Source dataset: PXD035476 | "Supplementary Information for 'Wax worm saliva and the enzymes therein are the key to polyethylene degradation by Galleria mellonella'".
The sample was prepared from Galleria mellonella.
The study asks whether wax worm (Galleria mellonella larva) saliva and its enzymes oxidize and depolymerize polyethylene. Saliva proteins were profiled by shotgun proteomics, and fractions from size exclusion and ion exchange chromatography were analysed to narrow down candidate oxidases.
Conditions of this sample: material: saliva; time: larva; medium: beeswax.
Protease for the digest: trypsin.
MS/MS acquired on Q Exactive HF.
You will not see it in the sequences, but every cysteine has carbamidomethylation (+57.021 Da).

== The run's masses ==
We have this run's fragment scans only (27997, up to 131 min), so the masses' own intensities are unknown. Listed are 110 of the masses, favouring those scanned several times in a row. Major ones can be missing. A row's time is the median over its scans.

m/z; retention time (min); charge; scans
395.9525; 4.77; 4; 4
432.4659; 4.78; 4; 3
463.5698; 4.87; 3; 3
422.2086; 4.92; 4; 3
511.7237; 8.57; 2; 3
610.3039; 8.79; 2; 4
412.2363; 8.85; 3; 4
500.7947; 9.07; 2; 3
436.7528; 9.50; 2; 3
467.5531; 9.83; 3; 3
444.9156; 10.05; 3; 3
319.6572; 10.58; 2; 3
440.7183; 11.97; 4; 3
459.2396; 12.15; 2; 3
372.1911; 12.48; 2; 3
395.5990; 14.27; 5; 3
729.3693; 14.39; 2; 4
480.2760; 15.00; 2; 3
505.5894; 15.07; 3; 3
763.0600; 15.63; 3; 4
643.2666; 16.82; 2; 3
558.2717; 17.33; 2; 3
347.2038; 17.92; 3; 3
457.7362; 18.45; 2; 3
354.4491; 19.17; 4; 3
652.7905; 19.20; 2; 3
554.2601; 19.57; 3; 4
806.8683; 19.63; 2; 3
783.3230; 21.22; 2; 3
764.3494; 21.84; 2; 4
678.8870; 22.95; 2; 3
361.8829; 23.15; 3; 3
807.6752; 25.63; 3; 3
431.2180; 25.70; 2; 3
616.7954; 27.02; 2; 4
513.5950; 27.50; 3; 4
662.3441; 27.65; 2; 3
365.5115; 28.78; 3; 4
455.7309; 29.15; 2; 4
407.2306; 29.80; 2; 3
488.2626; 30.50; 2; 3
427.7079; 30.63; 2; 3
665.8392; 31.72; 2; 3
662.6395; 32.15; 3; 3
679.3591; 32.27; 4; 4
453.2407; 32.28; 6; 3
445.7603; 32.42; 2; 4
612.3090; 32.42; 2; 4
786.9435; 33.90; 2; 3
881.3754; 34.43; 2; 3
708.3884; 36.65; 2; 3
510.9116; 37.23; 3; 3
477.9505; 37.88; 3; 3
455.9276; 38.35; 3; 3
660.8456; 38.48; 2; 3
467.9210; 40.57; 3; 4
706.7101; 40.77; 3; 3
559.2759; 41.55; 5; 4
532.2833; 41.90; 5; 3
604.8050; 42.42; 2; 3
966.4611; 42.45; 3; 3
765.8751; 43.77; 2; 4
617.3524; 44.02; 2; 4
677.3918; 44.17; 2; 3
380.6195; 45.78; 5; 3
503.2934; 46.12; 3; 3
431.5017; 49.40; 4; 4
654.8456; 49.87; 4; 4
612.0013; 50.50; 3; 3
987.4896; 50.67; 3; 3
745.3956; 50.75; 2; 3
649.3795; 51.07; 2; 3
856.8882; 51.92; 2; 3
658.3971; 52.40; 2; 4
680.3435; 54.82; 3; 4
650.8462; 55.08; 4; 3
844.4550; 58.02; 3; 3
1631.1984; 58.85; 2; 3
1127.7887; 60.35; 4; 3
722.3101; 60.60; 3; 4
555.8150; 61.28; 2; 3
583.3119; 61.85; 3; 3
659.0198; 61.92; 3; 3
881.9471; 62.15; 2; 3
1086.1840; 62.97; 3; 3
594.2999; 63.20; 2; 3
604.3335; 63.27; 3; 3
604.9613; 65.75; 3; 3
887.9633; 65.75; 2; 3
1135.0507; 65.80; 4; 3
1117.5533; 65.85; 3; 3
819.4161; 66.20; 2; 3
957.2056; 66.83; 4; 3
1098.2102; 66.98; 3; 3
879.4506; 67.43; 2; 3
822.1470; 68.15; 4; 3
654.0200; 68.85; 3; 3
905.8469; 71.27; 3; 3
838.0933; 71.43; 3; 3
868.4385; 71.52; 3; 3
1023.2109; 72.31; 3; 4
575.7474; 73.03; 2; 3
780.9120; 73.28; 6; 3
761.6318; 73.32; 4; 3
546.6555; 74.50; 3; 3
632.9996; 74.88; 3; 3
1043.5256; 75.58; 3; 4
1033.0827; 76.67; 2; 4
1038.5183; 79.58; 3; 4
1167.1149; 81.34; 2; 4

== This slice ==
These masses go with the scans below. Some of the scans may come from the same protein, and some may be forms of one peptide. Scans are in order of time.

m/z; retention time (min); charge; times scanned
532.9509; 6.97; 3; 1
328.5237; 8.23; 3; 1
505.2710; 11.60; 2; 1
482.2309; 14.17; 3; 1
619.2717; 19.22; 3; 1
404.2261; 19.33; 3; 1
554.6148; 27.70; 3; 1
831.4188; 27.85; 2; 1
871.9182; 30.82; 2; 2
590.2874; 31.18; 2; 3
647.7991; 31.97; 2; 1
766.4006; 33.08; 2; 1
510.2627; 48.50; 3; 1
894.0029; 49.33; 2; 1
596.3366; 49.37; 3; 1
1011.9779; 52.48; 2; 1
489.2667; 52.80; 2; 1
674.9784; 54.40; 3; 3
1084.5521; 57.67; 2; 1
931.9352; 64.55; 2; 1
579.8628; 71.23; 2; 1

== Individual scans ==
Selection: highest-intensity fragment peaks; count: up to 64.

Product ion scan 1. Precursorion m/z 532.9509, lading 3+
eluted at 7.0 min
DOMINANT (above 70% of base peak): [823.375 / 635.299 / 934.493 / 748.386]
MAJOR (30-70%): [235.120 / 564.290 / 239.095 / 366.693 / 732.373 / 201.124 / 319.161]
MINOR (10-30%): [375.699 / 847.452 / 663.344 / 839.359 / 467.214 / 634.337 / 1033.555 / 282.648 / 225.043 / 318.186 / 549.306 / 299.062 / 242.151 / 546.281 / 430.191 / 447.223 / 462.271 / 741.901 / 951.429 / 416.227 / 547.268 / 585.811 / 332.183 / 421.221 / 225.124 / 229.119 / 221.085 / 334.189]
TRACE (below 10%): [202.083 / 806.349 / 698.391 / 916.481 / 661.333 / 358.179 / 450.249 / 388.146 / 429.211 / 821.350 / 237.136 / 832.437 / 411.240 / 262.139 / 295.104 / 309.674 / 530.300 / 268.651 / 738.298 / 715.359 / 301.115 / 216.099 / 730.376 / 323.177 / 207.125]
Proposed peptide: NSKPHVSVLTSQGDK, 0.99
Interpreted peaks: 635.30 -> y6; 934.49 -> y9; 748.39 -> y7; 235.12 -> int PH; 564.29 -> b5; 366.69 -> b7-H2O(2+); 732.37 -> b7-H2O; 319.16 -> y3; 375.70 -> b7(2+); 847.45 -> y8; 634.34 -> y12(2+); 1033.56 -> y10; 282.65 -> b5(2+); 546.28 -> b5-H2O; 430.19 -> y4-NH3; 447.22 -> y4; 741.90 -> y14(2+); 416.23 -> b8-H2O(2+); 547.27 -> b5-NH3; 585.81 -> y11(2+); 332.18 -> b6(2+); 421.22 -> int PHVS; 334.19 -> int PHV; 202.08 -> b2; 698.39 -> y13(2+); 916.48 -> y9-H2O; 450.25 -> int SKPH; 388.15 -> int SQGD; 429.21 -> y4-H2O; 237.14 -> int HV; 832.44 -> b8-NH3; 262.14 -> y2; 301.12 -> int QGD; 216.10 -> int SQ; 730.38 -> y7-H2O; 323.18 -> b6-H2O(2+); 207.13 -> int PH-CO

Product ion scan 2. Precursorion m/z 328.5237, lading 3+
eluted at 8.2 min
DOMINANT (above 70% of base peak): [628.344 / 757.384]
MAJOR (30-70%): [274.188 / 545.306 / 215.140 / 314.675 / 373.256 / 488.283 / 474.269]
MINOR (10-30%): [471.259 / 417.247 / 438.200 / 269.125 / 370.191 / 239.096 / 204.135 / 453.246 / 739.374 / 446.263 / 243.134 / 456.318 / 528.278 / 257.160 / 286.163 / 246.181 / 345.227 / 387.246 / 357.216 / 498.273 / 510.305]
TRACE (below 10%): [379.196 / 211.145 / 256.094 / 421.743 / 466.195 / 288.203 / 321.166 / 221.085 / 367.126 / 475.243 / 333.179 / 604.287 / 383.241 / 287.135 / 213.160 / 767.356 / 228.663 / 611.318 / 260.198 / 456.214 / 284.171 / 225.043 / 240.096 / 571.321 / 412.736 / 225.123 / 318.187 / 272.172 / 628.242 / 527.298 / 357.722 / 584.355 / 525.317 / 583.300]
Proposed peptide: unidentified

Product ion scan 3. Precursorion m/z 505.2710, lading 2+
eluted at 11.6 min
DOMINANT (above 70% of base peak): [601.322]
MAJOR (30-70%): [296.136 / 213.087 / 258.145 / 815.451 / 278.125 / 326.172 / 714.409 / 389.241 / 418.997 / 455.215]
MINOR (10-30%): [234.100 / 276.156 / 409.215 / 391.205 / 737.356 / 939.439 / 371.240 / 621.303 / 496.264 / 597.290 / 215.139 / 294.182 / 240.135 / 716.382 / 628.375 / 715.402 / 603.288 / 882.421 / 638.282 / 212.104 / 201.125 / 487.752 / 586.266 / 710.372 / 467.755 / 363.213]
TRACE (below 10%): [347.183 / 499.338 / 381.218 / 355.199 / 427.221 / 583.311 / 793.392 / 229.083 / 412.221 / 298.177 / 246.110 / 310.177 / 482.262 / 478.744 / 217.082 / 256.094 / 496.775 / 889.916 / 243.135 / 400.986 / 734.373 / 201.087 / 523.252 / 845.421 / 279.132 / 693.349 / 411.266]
Proposed peptide: GHTLPDIEK, 0.99
Interpreted peaks: 601.32 -> y5; 296.14 -> b3; 213.09 -> int PD; 258.15 -> y2-H2O; 815.45 -> y7; 278.13 -> b3-H2O; 326.17 -> int LPD; 714.41 -> y6; 389.24 -> y3; 455.22 -> int PDIE; 276.16 -> y2; 409.22 -> b4; 391.21 -> b4-H2O; 621.30 -> b6; 496.26 -> precursor-H2O(2+); 215.14 -> int TL; 716.38 -> b7-H2O; 603.29 -> b6-H2O; 467.76 -> y8-H2O(2+); 427.22 -> int TLPD; 583.31 -> y5-H2O; 243.14 -> int IE; 845.42 -> b8-H2O

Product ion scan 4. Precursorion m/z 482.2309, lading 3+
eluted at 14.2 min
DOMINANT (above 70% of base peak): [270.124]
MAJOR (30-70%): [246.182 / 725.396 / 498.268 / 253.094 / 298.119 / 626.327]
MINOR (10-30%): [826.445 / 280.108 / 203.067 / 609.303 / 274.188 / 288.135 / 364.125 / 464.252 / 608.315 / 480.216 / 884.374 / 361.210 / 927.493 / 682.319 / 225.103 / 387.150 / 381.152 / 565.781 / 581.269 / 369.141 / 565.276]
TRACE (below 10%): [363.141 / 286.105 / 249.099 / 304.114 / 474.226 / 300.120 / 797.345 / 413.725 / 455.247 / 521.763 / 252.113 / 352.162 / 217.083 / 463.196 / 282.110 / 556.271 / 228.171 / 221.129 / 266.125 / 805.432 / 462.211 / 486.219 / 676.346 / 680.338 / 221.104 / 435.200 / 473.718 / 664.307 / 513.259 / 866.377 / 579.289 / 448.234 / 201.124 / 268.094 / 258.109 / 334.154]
Proposed peptide: EWSDTTVQHDVK, 0.99
Interpreted peaks: 246.18 -> y2; 725.40 -> y6; 498.27 -> y4; 253.09 -> int HD; 298.12 -> b2-H2O; 626.33 -> y5; 826.45 -> y7; 203.07 -> int SD; 609.30 -> y5-NH3; 288.14 -> a2; 464.25 -> y8(2+); 608.32 -> y5-H2O; 361.21 -> y3; 927.49 -> y8; 381.15 -> int QHD; 565.78 -> y10(2+) iso1; 565.28 -> y10(2+); 286.11 -> int SDT-H2O; 304.11 -> int SDT; 413.73 -> y7(2+); 455.25 -> y8-H2O(2+); 521.76 -> y9(2+); 352.16 -> int HDV; 217.08 -> int DT; 556.27 -> y10-H2O(2+); 228.17 -> y2-H2O; 266.13 -> int QH; 201.12 -> int TV

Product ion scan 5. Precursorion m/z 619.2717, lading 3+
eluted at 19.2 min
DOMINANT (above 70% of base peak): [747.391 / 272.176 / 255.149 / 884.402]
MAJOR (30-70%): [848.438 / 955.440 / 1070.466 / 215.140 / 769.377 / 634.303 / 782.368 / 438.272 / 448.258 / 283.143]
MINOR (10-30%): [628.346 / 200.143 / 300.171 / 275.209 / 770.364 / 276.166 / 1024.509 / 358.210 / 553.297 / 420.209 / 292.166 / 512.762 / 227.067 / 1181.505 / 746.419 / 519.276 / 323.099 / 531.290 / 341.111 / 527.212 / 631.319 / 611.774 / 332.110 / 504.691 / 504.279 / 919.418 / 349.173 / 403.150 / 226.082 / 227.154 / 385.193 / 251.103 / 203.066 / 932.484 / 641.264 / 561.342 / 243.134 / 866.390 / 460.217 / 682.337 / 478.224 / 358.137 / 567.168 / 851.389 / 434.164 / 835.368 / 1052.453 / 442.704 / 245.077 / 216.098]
Proposed peptide: WLEDNQDADSEDYKK, 0.99
Interpreted peaks: 272.18 -> a2; 884.40 -> y7; 955.44 -> y8; 1070.47 -> y9; 769.38 -> y6; 438.27 -> y3; 300.17 -> b2; 275.21 -> y2; 553.30 -> y4; 1181.51 -> y10-NH3; 332.11 -> int DSE; 403.15 -> int ADSE; 385.19 -> y6(2+); 641.26 -> b5-NH3; 866.39 -> y7-H2O; 682.34 -> y5; 478.22 -> y8(2+); 358.14 -> int DNQ; 835.37 -> y14(2+); 1052.45 -> y9-H2O; 442.70 -> y7(2+)

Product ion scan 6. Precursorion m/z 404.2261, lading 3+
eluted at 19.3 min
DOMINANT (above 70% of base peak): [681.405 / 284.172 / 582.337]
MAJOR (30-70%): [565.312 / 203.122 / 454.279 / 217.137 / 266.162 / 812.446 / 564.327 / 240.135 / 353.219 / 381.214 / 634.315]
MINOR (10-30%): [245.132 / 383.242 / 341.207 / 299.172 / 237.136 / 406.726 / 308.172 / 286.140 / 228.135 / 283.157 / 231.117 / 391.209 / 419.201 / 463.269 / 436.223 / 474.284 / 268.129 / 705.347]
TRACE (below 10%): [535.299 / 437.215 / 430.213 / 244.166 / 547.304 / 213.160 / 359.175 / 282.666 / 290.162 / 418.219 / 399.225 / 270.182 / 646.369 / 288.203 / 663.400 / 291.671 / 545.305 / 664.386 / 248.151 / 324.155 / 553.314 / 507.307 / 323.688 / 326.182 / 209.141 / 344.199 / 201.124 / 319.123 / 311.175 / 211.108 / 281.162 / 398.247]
Proposed peptide: EGVLMVQAVHK, 0.99
Interpreted peaks: 681.41 -> y6; 284.17 -> y2; 582.34 -> y5; 565.31 -> y5-NH3; 203.12 -> int MV-CO; 454.28 -> y4; 217.14 -> int LM-CO; 266.16 -> y2-H2O; 812.45 -> y7; 381.21 -> b4-H2O; 245.13 -> int LM; 383.24 -> y3; 341.21 -> y6(2+); 299.17 -> int VQA; 237.14 -> int VH; 406.73 -> y7(2+); 308.17 -> int AVH; 286.14 -> b3; 228.14 -> int VQ; 283.16 -> y5-NH3(2+); 231.12 -> int MV; 463.27 -> y8(2+); 268.13 -> b3-H2O; 430.21 -> int MVQA; 213.16 -> int VL; 359.18 -> int MVQ; 399.23 -> b4; 270.18 -> int GVL; 291.67 -> y5(2+); 209.14 -> int VH-CO; 344.20 -> int VLM

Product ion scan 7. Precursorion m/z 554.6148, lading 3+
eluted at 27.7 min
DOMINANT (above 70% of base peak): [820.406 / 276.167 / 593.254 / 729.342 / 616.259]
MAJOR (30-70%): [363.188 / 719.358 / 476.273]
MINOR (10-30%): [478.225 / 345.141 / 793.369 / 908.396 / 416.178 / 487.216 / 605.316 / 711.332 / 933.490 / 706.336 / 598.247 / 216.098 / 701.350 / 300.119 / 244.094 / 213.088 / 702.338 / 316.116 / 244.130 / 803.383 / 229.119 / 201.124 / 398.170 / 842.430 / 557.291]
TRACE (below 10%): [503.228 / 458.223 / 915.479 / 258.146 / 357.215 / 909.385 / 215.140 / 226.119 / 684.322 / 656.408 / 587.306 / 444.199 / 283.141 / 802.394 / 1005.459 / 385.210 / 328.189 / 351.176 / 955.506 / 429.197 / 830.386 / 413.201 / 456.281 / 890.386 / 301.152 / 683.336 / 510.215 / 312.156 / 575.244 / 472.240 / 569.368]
Proposed peptide: GDKDAEILTNEISEK, 0.99
Interpreted peaks: 820.41 -> y7; 729.34 -> b7; 616.26 -> b6; 363.19 -> y3; 719.36 -> y6; 476.27 -> y4; 345.14 -> int TNE; 416.18 -> b4; 487.22 -> b5; 605.32 -> y5; 711.33 -> b7-H2O; 933.49 -> y8; 598.25 -> b6-H2O; 216.10 -> int TN; 701.35 -> y6-H2O; 300.12 -> b6-NH3(2+); 244.09 -> int NE; 702.34 -> y6-NH3; 316.12 -> int DAE; 244.13 -> int DK; 803.38 -> y7-NH3; 201.12 -> int IS; 398.17 -> b4-H2O; 842.43 -> b8; 458.22 -> int LTNE; 915.48 -> y8-H2O; 258.15 -> y2-H2O; 215.14 -> int LT; 587.31 -> y5-H2O; 283.14 -> b3-H2O; 802.39 -> y7-H2O; 351.18 -> y6-H2O(2+); 429.20 -> int DAEI; 413.20 -> b8-NH3(2+); 301.15 -> b3; 472.24 -> b9(2+)

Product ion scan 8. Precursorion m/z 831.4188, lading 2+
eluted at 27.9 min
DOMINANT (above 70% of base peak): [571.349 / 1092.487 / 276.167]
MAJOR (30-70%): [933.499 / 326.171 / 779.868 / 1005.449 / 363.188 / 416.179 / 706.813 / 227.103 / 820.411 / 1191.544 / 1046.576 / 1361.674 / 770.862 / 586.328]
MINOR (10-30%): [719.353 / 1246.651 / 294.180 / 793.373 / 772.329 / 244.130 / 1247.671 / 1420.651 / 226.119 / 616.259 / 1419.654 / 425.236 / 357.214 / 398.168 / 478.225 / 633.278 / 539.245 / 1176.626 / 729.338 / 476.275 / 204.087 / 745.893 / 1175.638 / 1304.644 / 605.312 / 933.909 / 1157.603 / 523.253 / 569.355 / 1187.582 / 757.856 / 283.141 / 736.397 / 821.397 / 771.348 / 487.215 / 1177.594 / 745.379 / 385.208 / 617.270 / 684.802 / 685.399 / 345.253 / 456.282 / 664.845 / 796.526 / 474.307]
Same neutral mass as scan 7, in a different charge state and at about the same time. Recurring here: that scan's b6, b7, y3, y4, y5, y6, y7 and y8.
Proposed peptide: GDKDAEILTNEISEK, 0.99
Interpreted peaks: 933.50 -> y8; 363.19 -> y3; 416.18 -> b4; 820.41 -> y7; 1046.58 -> y9; 1361.67 -> y12; 719.35 -> y6; 1246.65 -> y11; 616.26 -> b6; 398.17 -> b4-H2O; 729.34 -> b7; 476.28 -> y4; 1175.64 -> y10; 605.31 -> y5; 1157.60 -> y10-H2O; 283.14 -> b3-H2O; 736.40 -> y13-H2O(2+); 487.22 -> b5; 745.38 -> y13(2+)

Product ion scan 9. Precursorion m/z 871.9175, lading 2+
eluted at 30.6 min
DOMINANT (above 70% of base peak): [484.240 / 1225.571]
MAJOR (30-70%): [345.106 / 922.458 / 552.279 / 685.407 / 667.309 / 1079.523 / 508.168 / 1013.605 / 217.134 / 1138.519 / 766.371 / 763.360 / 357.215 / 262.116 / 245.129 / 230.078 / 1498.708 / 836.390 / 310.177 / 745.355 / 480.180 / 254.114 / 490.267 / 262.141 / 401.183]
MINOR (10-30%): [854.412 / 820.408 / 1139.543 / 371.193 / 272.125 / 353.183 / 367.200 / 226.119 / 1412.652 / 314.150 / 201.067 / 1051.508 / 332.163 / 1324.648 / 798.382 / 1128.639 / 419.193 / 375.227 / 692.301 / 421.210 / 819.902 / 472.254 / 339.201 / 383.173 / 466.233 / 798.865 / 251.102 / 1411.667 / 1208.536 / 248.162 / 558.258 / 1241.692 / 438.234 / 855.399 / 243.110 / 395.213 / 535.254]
Proposed peptide: FPSSVSSEGVVDNQYK, 0.99
Interpreted peaks: 1225.57 -> y11; 922.46 -> y8; 552.28 -> y4; 667.31 -> y5; 217.13 -> a2; 1138.52 -> y10; 766.37 -> y6; 245.13 -> b2; 1498.71 -> y14; 310.18 -> y2; 254.11 -> int PSS-H2O; 401.18 -> b4-H2O; 371.19 -> int PSSV; 272.13 -> int PSS; 314.15 -> b3-H2O; 1051.51 -> y9; 332.16 -> b3; 1324.65 -> y12; 798.38 -> y15(2+); 419.19 -> b4; 421.21 -> y3-NH3; 1411.67 -> y13; 1208.54 -> y11-NH3; 438.23 -> y3; 535.25 -> y4-NH3

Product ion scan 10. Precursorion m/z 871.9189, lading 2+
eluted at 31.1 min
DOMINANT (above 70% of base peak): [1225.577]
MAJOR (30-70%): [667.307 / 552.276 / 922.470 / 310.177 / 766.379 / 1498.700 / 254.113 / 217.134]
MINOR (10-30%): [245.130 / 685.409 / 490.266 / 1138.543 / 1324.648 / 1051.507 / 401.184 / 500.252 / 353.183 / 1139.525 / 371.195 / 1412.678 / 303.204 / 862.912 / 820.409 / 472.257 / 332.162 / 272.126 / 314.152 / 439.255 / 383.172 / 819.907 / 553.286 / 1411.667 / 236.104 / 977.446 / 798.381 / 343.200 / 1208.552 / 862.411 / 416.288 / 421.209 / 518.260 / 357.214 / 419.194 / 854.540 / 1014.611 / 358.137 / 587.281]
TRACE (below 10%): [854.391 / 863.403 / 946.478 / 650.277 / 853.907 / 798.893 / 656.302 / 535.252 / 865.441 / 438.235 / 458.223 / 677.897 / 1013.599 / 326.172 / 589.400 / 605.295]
The same precursor as scan 9. Recurring here: that scan's y8, y9, y10, y11, y12, y13, y14 and y15(2+).
Proposed peptide: FPSSVSSEGVVDNQYK, 0.99
Interpreted peaks: 1225.58 -> y11; 667.31 -> y5; 552.28 -> y4; 922.47 -> y8; 310.18 -> y2; 766.38 -> y6; 1498.70 -> y14; 254.11 -> int PSS-H2O; 217.13 -> a2; 245.13 -> b2; 490.27 -> a5; 1138.54 -> y10; 1324.65 -> y12; 1051.51 -> y9; 401.18 -> b4-H2O; 500.25 -> b5-H2O; 371.20 -> int PSSV; 1412.68 -> y13 iso1; 862.91 -> precursor-H2O(2+); 332.16 -> b3; 272.13 -> int PSS; 314.15 -> b3-H2O; 1411.67 -> y13; 977.45 -> b10; 798.38 -> y15(2+); 1208.55 -> y11-NH3; 421.21 -> y3-NH3; 518.26 -> b5; 419.19 -> b4; 358.14 -> int DNQ; 587.28 -> b6-H2O; 863.40 -> precursor-NH3(2+); 650.28 -> y5-NH3; 535.25 -> y4-NH3; 865.44 -> y7; 438.24 -> y3; 458.22 -> int PSSVS; 605.30 -> b6

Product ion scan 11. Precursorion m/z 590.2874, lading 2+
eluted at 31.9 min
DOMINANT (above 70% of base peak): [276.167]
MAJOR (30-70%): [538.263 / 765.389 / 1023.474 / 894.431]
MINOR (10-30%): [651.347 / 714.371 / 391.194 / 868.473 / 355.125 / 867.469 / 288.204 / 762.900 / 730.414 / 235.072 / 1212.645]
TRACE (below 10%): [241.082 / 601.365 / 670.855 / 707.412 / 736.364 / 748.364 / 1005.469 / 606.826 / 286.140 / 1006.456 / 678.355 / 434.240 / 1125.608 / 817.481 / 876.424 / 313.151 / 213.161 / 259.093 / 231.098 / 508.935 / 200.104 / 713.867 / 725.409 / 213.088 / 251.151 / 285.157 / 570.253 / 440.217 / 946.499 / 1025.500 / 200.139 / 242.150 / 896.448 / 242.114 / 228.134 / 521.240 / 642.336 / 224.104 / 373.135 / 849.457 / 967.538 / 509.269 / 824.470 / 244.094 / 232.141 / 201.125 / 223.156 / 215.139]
Proposed peptide: GVEENLFDTR, 0.99
Interpreted peaks: 276.17 -> y2; 538.26 -> y4; 765.39 -> y6; 1023.47 -> y8; 894.43 -> y7; 651.35 -> y5; 391.19 -> y3; 355.13 -> int EEN-H2O; 241.08 -> int EE-H2O; 748.36 -> y6-NH3; 286.14 -> b3; 1006.46 -> y8-NH3; 876.42 -> y7-H2O; 259.09 -> int EE; 231.10 -> int EE-CO; 200.14 -> int NL-CO; 228.13 -> int NL; 521.24 -> y4-NH3; 373.14 -> int EEN; 244.09 -> int EN

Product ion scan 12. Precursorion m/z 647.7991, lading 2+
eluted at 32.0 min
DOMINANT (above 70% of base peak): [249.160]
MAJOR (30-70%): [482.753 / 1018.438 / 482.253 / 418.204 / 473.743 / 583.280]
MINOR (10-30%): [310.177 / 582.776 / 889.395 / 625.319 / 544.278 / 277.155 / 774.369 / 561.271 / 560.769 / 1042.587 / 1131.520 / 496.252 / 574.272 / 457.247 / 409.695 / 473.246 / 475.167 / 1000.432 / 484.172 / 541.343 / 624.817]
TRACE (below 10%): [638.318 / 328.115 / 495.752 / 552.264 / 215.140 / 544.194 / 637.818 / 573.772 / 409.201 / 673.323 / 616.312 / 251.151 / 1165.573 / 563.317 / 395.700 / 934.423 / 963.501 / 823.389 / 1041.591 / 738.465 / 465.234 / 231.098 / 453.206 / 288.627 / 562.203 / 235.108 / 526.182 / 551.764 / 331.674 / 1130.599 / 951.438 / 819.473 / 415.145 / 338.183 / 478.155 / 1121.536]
Proposed peptide: YLEDTESFYK, 0.99
Interpreted peaks: 249.16 -> a2; 1018.44 -> y8; 310.18 -> y2; 889.40 -> y7; 544.28 -> y4; 277.16 -> b2; 774.37 -> y6; 1131.52 -> y9; 457.25 -> y3; 475.17 -> int EDTE; 1000.43 -> y8-H2O; 673.32 -> y5

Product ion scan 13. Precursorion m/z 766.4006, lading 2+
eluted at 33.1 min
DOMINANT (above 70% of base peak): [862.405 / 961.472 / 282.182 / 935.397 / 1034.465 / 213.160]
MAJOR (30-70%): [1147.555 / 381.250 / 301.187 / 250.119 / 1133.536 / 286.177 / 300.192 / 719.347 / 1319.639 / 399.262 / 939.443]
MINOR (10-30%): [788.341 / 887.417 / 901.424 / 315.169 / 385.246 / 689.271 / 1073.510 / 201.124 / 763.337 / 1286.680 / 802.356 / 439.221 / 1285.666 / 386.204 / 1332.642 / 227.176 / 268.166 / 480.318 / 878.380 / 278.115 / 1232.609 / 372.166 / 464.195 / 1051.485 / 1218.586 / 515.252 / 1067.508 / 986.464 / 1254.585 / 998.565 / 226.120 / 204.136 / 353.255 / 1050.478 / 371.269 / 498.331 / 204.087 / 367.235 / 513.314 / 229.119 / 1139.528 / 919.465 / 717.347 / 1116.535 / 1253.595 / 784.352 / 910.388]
Proposed peptide: no confident match

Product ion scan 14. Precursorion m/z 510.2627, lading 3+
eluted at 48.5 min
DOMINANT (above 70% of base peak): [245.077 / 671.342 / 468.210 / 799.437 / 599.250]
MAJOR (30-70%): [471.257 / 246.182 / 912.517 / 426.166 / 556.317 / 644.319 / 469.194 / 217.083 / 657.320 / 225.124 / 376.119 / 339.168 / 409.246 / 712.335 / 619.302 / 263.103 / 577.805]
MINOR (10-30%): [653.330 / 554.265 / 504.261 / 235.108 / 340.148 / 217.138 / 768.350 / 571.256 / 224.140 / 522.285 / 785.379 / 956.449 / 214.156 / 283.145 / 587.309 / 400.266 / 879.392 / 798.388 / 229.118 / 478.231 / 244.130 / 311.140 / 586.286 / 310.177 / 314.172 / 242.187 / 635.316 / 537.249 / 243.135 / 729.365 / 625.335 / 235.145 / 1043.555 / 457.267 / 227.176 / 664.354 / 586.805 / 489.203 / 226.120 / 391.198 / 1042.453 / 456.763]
Proposed peptide: QLDEMLKDFYVK, 0.99
Interpreted peaks: 245.08 -> int DE; 671.34 -> y5; 468.21 -> b4-H2O; 799.44 -> y6; 599.25 -> b5-H2O; 246.18 -> y2; 912.52 -> y7; 426.17 -> int DFY; 556.32 -> y4; 644.32 -> y10(2+); 469.19 -> b4-NH3; 217.08 -> int DE-CO; 225.12 -> b2-NH3; 376.12 -> int DEM; 339.17 -> b3-H2O; 409.25 -> y3; 712.34 -> b6-H2O; 263.10 -> int DF; 577.81 -> y9-H2O(2+); 653.33 -> y5-H2O; 554.27 -> int KDFY; 504.26 -> precursor-H2O(3+); 235.11 -> int DF-CO; 340.15 -> b3-NH3; 224.14 -> b2-H2O; 522.29 -> y8(2+); 956.45 -> b8-NH3; 214.16 -> a2; 283.15 -> int FY-CO; 229.12 -> int LD; 478.23 -> b8-H2O(2+); 244.13 -> int KD; 311.14 -> int FY; 242.19 -> int LK; 635.32 -> y10-H2O(2+); 1043.56 -> y8; 457.27 -> y7(2+) iso1; 586.81 -> y9(2+); 489.20 -> int LDEM; 391.20 -> int KDF; 456.76 -> y7(2+)

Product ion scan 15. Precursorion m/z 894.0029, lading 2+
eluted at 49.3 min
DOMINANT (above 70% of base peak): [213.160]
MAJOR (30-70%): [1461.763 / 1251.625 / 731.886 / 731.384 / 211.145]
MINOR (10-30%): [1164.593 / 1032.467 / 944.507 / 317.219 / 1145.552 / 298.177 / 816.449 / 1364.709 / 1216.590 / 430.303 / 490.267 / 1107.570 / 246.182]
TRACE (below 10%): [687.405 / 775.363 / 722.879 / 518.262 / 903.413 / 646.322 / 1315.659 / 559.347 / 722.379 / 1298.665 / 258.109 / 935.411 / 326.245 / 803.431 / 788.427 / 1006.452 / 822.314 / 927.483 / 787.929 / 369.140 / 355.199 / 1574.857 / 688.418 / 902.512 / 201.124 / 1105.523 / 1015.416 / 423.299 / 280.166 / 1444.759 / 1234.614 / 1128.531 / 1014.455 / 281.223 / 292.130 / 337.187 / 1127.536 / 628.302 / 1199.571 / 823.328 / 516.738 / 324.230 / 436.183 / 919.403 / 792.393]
Proposed peptide: IVIPLSGYQEQEIAVK, 0.99
Interpreted peaks: 213.16 -> b2; 1461.76 -> y13; 1251.63 -> y11; 731.89 -> y13(2+) iso1; 731.38 -> y13(2+); 211.15 -> int IP; 1164.59 -> y10; 944.51 -> y8; 317.22 -> y3; 298.18 -> int PLS; 816.45 -> y7; 1364.71 -> y12; 430.30 -> y4; 1107.57 -> y9; 246.18 -> y2; 687.41 -> y6; 722.88 -> y13-NH3(2+); 518.26 -> int PLSGY; 646.32 -> int PLSGYQ; 559.35 -> y5; 722.38 -> y13-H2O(2+); 258.11 -> int QE; 326.25 -> b3; 788.43 -> y14(2+) iso1; 927.48 -> y8-NH3; 787.93 -> y14(2+); 355.20 -> int PLSG; 1574.86 -> y14; 201.12 -> int LS; 423.30 -> b4; 280.17 -> int PLS-H2O; 292.13 -> int YQ; 324.23 -> int IPL; 436.18 -> int SGYQ

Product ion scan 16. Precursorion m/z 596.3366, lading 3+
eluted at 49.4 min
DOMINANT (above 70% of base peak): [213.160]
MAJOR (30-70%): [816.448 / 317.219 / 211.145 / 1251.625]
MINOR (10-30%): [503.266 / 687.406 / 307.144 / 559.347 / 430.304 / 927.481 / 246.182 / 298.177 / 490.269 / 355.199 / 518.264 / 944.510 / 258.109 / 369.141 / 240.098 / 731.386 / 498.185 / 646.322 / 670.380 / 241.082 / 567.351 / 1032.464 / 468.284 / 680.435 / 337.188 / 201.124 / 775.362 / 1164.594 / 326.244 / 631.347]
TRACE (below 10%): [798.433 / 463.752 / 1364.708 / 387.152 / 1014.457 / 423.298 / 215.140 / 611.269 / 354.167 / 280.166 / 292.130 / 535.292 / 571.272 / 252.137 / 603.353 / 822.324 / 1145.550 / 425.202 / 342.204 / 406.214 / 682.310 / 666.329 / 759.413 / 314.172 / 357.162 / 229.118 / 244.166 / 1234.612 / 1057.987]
Same neutral mass as scan 15, in a different charge state and at about the same time. Recurring here: scan 15's y5, y6, y7, y8, y10, y11, y12 and y13(2+).
Proposed peptide: IVIPLSGYQEQEIAVK, 0.99
Interpreted peaks: 213.16 -> b2; 816.45 -> y7; 317.22 -> y3; 211.15 -> int IP; 1251.63 -> y11; 687.41 -> y6; 559.35 -> y5; 430.30 -> y4; 927.48 -> y8-NH3; 246.18 -> y2; 298.18 -> int PLS; 355.20 -> int PLSG; 518.26 -> int PLSGY; 944.51 -> y8; 258.11 -> int QE; 369.14 -> int EQE-H2O; 240.10 -> int QE-H2O; 731.39 -> y13(2+); 646.32 -> int PLSGYQ; 670.38 -> y6-NH3; 680.44 -> b7; 201.12 -> int LS; 1164.59 -> y10; 326.24 -> b3; 798.43 -> y7-H2O; 463.75 -> y8-H2O(2+); 1364.71 -> y12; 387.15 -> int EQE; 423.30 -> b4; 280.17 -> int PLS-H2O; 292.13 -> int YQ; 314.17 -> int EIA

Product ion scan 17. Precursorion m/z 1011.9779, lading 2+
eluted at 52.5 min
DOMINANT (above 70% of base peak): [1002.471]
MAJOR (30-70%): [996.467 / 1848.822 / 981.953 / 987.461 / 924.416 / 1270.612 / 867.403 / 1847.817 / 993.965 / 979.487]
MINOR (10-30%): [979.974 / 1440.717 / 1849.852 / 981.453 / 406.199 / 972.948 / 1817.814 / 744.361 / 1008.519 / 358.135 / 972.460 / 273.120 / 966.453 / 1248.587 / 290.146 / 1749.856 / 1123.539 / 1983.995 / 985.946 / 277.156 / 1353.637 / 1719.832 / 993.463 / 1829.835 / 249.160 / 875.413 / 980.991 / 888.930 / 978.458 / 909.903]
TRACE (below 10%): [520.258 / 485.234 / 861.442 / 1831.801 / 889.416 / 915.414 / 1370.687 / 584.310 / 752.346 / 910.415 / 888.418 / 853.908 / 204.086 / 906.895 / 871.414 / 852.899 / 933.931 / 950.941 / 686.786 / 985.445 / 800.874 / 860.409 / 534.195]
Proposed peptide: unassigned

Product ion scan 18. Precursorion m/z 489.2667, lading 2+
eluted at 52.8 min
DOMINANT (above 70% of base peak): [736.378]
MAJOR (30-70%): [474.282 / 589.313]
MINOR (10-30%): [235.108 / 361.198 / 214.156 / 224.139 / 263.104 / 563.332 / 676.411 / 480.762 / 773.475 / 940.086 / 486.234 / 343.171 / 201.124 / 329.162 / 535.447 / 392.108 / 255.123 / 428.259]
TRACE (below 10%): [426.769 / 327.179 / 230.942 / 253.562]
Proposed peptide: QLFDLWR, 0.99
Interpreted peaks: 736.38 -> y5; 474.28 -> y3; 589.31 -> y4; 235.11 -> int FD-CO; 361.20 -> y2; 214.16 -> a2; 224.14 -> b2-H2O; 263.10 -> int FD; 486.23 -> b4-H2O

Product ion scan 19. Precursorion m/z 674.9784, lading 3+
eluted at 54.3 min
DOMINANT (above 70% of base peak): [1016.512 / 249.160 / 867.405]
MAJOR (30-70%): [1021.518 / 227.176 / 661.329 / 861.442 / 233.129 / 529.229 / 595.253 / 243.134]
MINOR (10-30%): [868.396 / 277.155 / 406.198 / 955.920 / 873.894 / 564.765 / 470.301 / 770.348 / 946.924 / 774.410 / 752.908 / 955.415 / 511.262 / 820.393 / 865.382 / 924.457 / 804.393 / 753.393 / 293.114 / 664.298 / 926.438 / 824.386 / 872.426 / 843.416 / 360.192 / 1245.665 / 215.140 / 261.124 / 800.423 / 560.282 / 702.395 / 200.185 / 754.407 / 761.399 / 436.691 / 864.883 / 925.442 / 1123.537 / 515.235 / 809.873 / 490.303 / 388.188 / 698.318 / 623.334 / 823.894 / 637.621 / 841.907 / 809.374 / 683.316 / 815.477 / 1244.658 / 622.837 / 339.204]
Proposed peptide: not identified
Some peaks fit a peptide that may have been co-isolated: IEQNVAVFDFSLTQQER/3 at m/z 675.34, with 243.13 -> b2; 560.28 -> y4; 661.33 -> y5; 754.41 -> b7; 774.41 -> y6; 861.44 -> y7; 1123.54 -> y9

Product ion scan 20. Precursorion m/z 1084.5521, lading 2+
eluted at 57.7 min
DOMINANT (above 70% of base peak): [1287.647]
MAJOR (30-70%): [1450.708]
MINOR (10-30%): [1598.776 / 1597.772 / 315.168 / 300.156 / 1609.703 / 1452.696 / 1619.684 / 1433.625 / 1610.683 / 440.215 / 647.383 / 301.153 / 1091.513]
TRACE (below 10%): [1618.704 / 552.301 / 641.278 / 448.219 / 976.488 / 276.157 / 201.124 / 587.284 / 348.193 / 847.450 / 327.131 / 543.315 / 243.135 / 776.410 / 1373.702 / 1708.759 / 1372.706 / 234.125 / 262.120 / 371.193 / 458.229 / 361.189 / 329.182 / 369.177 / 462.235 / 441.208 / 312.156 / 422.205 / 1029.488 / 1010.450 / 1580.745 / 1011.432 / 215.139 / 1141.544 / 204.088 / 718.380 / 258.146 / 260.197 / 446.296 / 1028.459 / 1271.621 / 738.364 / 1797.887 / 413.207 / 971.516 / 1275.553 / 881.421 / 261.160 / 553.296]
Proposed peptide: LEGASLFYPVDEAESNSVIK, 0.90
Interpreted peaks: 1287.65 -> y12; 1450.71 -> y13; 1598.78 -> y14 iso1; 1597.77 -> y14; 300.16 -> b3; 440.22 -> b5-H2O; 647.38 -> y6; 301.15 -> int NSV; 1091.51 -> y10; 641.28 -> int PVDEAE; 976.49 -> y9; 201.12 -> int SL; 587.28 -> y11-NH3(2+); 348.19 -> int SLF; 847.45 -> y8; 543.32 -> y5-NH3; 243.14 -> b2; 776.41 -> y7; 371.19 -> b4; 458.23 -> b5; 329.18 -> int GASL; 312.16 -> int PVD; 1580.75 -> y14-NH3; 215.14 -> a2; 718.38 -> b7; 260.20 -> y2; 446.30 -> y4; 1797.89 -> y16; 261.16 -> int LF; 553.30 -> b6-H2O

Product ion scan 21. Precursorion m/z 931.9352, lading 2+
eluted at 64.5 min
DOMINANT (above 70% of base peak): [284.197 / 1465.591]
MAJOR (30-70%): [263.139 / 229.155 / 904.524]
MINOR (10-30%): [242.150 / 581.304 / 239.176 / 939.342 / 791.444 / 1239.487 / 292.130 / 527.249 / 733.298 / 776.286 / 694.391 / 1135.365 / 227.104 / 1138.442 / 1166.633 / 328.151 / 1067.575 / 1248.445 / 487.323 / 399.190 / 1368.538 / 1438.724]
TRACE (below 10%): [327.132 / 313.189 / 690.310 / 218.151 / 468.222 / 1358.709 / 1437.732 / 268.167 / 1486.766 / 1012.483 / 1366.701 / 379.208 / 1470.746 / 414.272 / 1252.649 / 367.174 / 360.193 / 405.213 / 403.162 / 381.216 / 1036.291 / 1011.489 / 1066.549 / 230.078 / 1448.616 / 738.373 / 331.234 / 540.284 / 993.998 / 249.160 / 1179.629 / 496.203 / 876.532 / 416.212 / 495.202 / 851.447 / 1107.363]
Proposed peptide: no peptide assigned

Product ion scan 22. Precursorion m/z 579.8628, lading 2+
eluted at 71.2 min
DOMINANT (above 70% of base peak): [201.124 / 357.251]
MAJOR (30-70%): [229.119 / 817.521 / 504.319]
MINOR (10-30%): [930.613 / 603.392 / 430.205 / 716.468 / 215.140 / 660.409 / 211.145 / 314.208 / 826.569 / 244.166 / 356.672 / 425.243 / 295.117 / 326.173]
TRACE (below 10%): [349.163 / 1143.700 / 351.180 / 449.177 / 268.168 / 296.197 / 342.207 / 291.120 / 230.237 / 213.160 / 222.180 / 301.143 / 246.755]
Proposed peptide: DLLTIVFPLK, 0.99
Interpreted peaks: 201.12 -> a2; 357.25 -> y3; 229.12 -> b2; 817.52 -> y7; 504.32 -> y4; 930.61 -> y8; 603.39 -> y5; 716.47 -> y6; 215.14 -> int LT; 211.15 -> int PL; 314.21 -> a3; 425.24 -> b4-H2O; 342.21 -> b3; 213.16 -> int IV

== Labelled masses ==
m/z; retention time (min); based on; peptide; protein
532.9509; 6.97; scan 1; NSKPHVSVLTSQGDK; Endoplasmic reticulum chaperone BiP (A0A6J1X9D6)
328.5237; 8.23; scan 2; unknown; -
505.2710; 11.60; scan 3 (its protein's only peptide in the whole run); GHTLPDIEK; Lysozyme (A0A6J1W7W4) (rests on one peptide)
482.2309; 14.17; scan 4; EWSDTTVQHDVK; Endoplasmic reticulum chaperone BiP (A0A6J1X9D6)
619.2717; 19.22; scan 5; WLEDNQDADSEDYKK; Endoplasmic reticulum chaperone BiP (A0A6J1X9D6)
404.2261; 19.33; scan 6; EGVLMVQAVHK; Uncharacterized protein LOC113516465 (A0A6J1WNJ3)
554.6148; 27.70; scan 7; GDKDAEILTNEISEK; Uncharacterized protein LOC113516465 (A0A6J1WNJ3)
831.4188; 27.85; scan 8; GDKDAEILTNEISEK; Uncharacterized protein LOC113516465 (A0A6J1WNJ3)
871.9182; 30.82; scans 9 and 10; FPSSVSSEGVVDNQYK; Uncharacterized protein LOC113516465 (A0A6J1WNJ3)
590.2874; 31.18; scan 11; GVEENLFDTR; Uncharacterized protein LOC113516465 (A0A6J1WNJ3)
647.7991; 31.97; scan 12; YLEDTESFYK; Macrophage mannose receptor 1-like isoform X1 (A0A6J1WR45)
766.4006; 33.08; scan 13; unknown; -
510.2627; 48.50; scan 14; QLDEMLKDFYVK; Uncharacterized protein LOC113516465 (A0A6J1WNJ3)
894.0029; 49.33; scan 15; IVIPLSGYQEQEIAVK; Uncharacterized protein LOC113516465 (A0A6J1WNJ3)
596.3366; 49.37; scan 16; IVIPLSGYQEQEIAVK; Uncharacterized protein LOC113516465 (A0A6J1WNJ3)
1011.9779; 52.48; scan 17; unknown; -
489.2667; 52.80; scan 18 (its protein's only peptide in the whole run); QLFDLWR; Aspartate aminotransferase (A0ABM3MRB4) (rests on one peptide)
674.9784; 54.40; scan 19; unknown; -
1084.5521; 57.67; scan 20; LEGASLFYPVDEAESNSVIK; Macrophage mannose receptor 1-like isoform X1 (A0A6J1WR45)
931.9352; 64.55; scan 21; unknown; -
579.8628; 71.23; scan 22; DLLTIVFPLK; Uncharacterized protein LOC113516465 (A0A6J1WNJ3)

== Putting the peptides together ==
- Scans 1, 4 and 5: 3 peptides of Endoplasmic reticulum chaperone BiP (LOC113523104, A0A6J1X9D6). These scans cover residues 105-116, 126-140 and 606-620 of its 659 residues.
- Scans 6, 7, 8, 9, 10, 11, 14, 15, 16 and 22: 7 peptides of Uncharacterized protein LOC113516465 (LOC113516465, A0A6J1WNJ3). These scans cover residues 37-46, 58-101, 104-114, 144-153 and 196-210 of its 234 residues.
- Scans 12 and 20: 2 peptides of Macrophage mannose receptor 1-like isoform X1 (LOC113517486, A0A6J1WR45). These scans cover residues 35-44 and 61-80 of its 322 residues.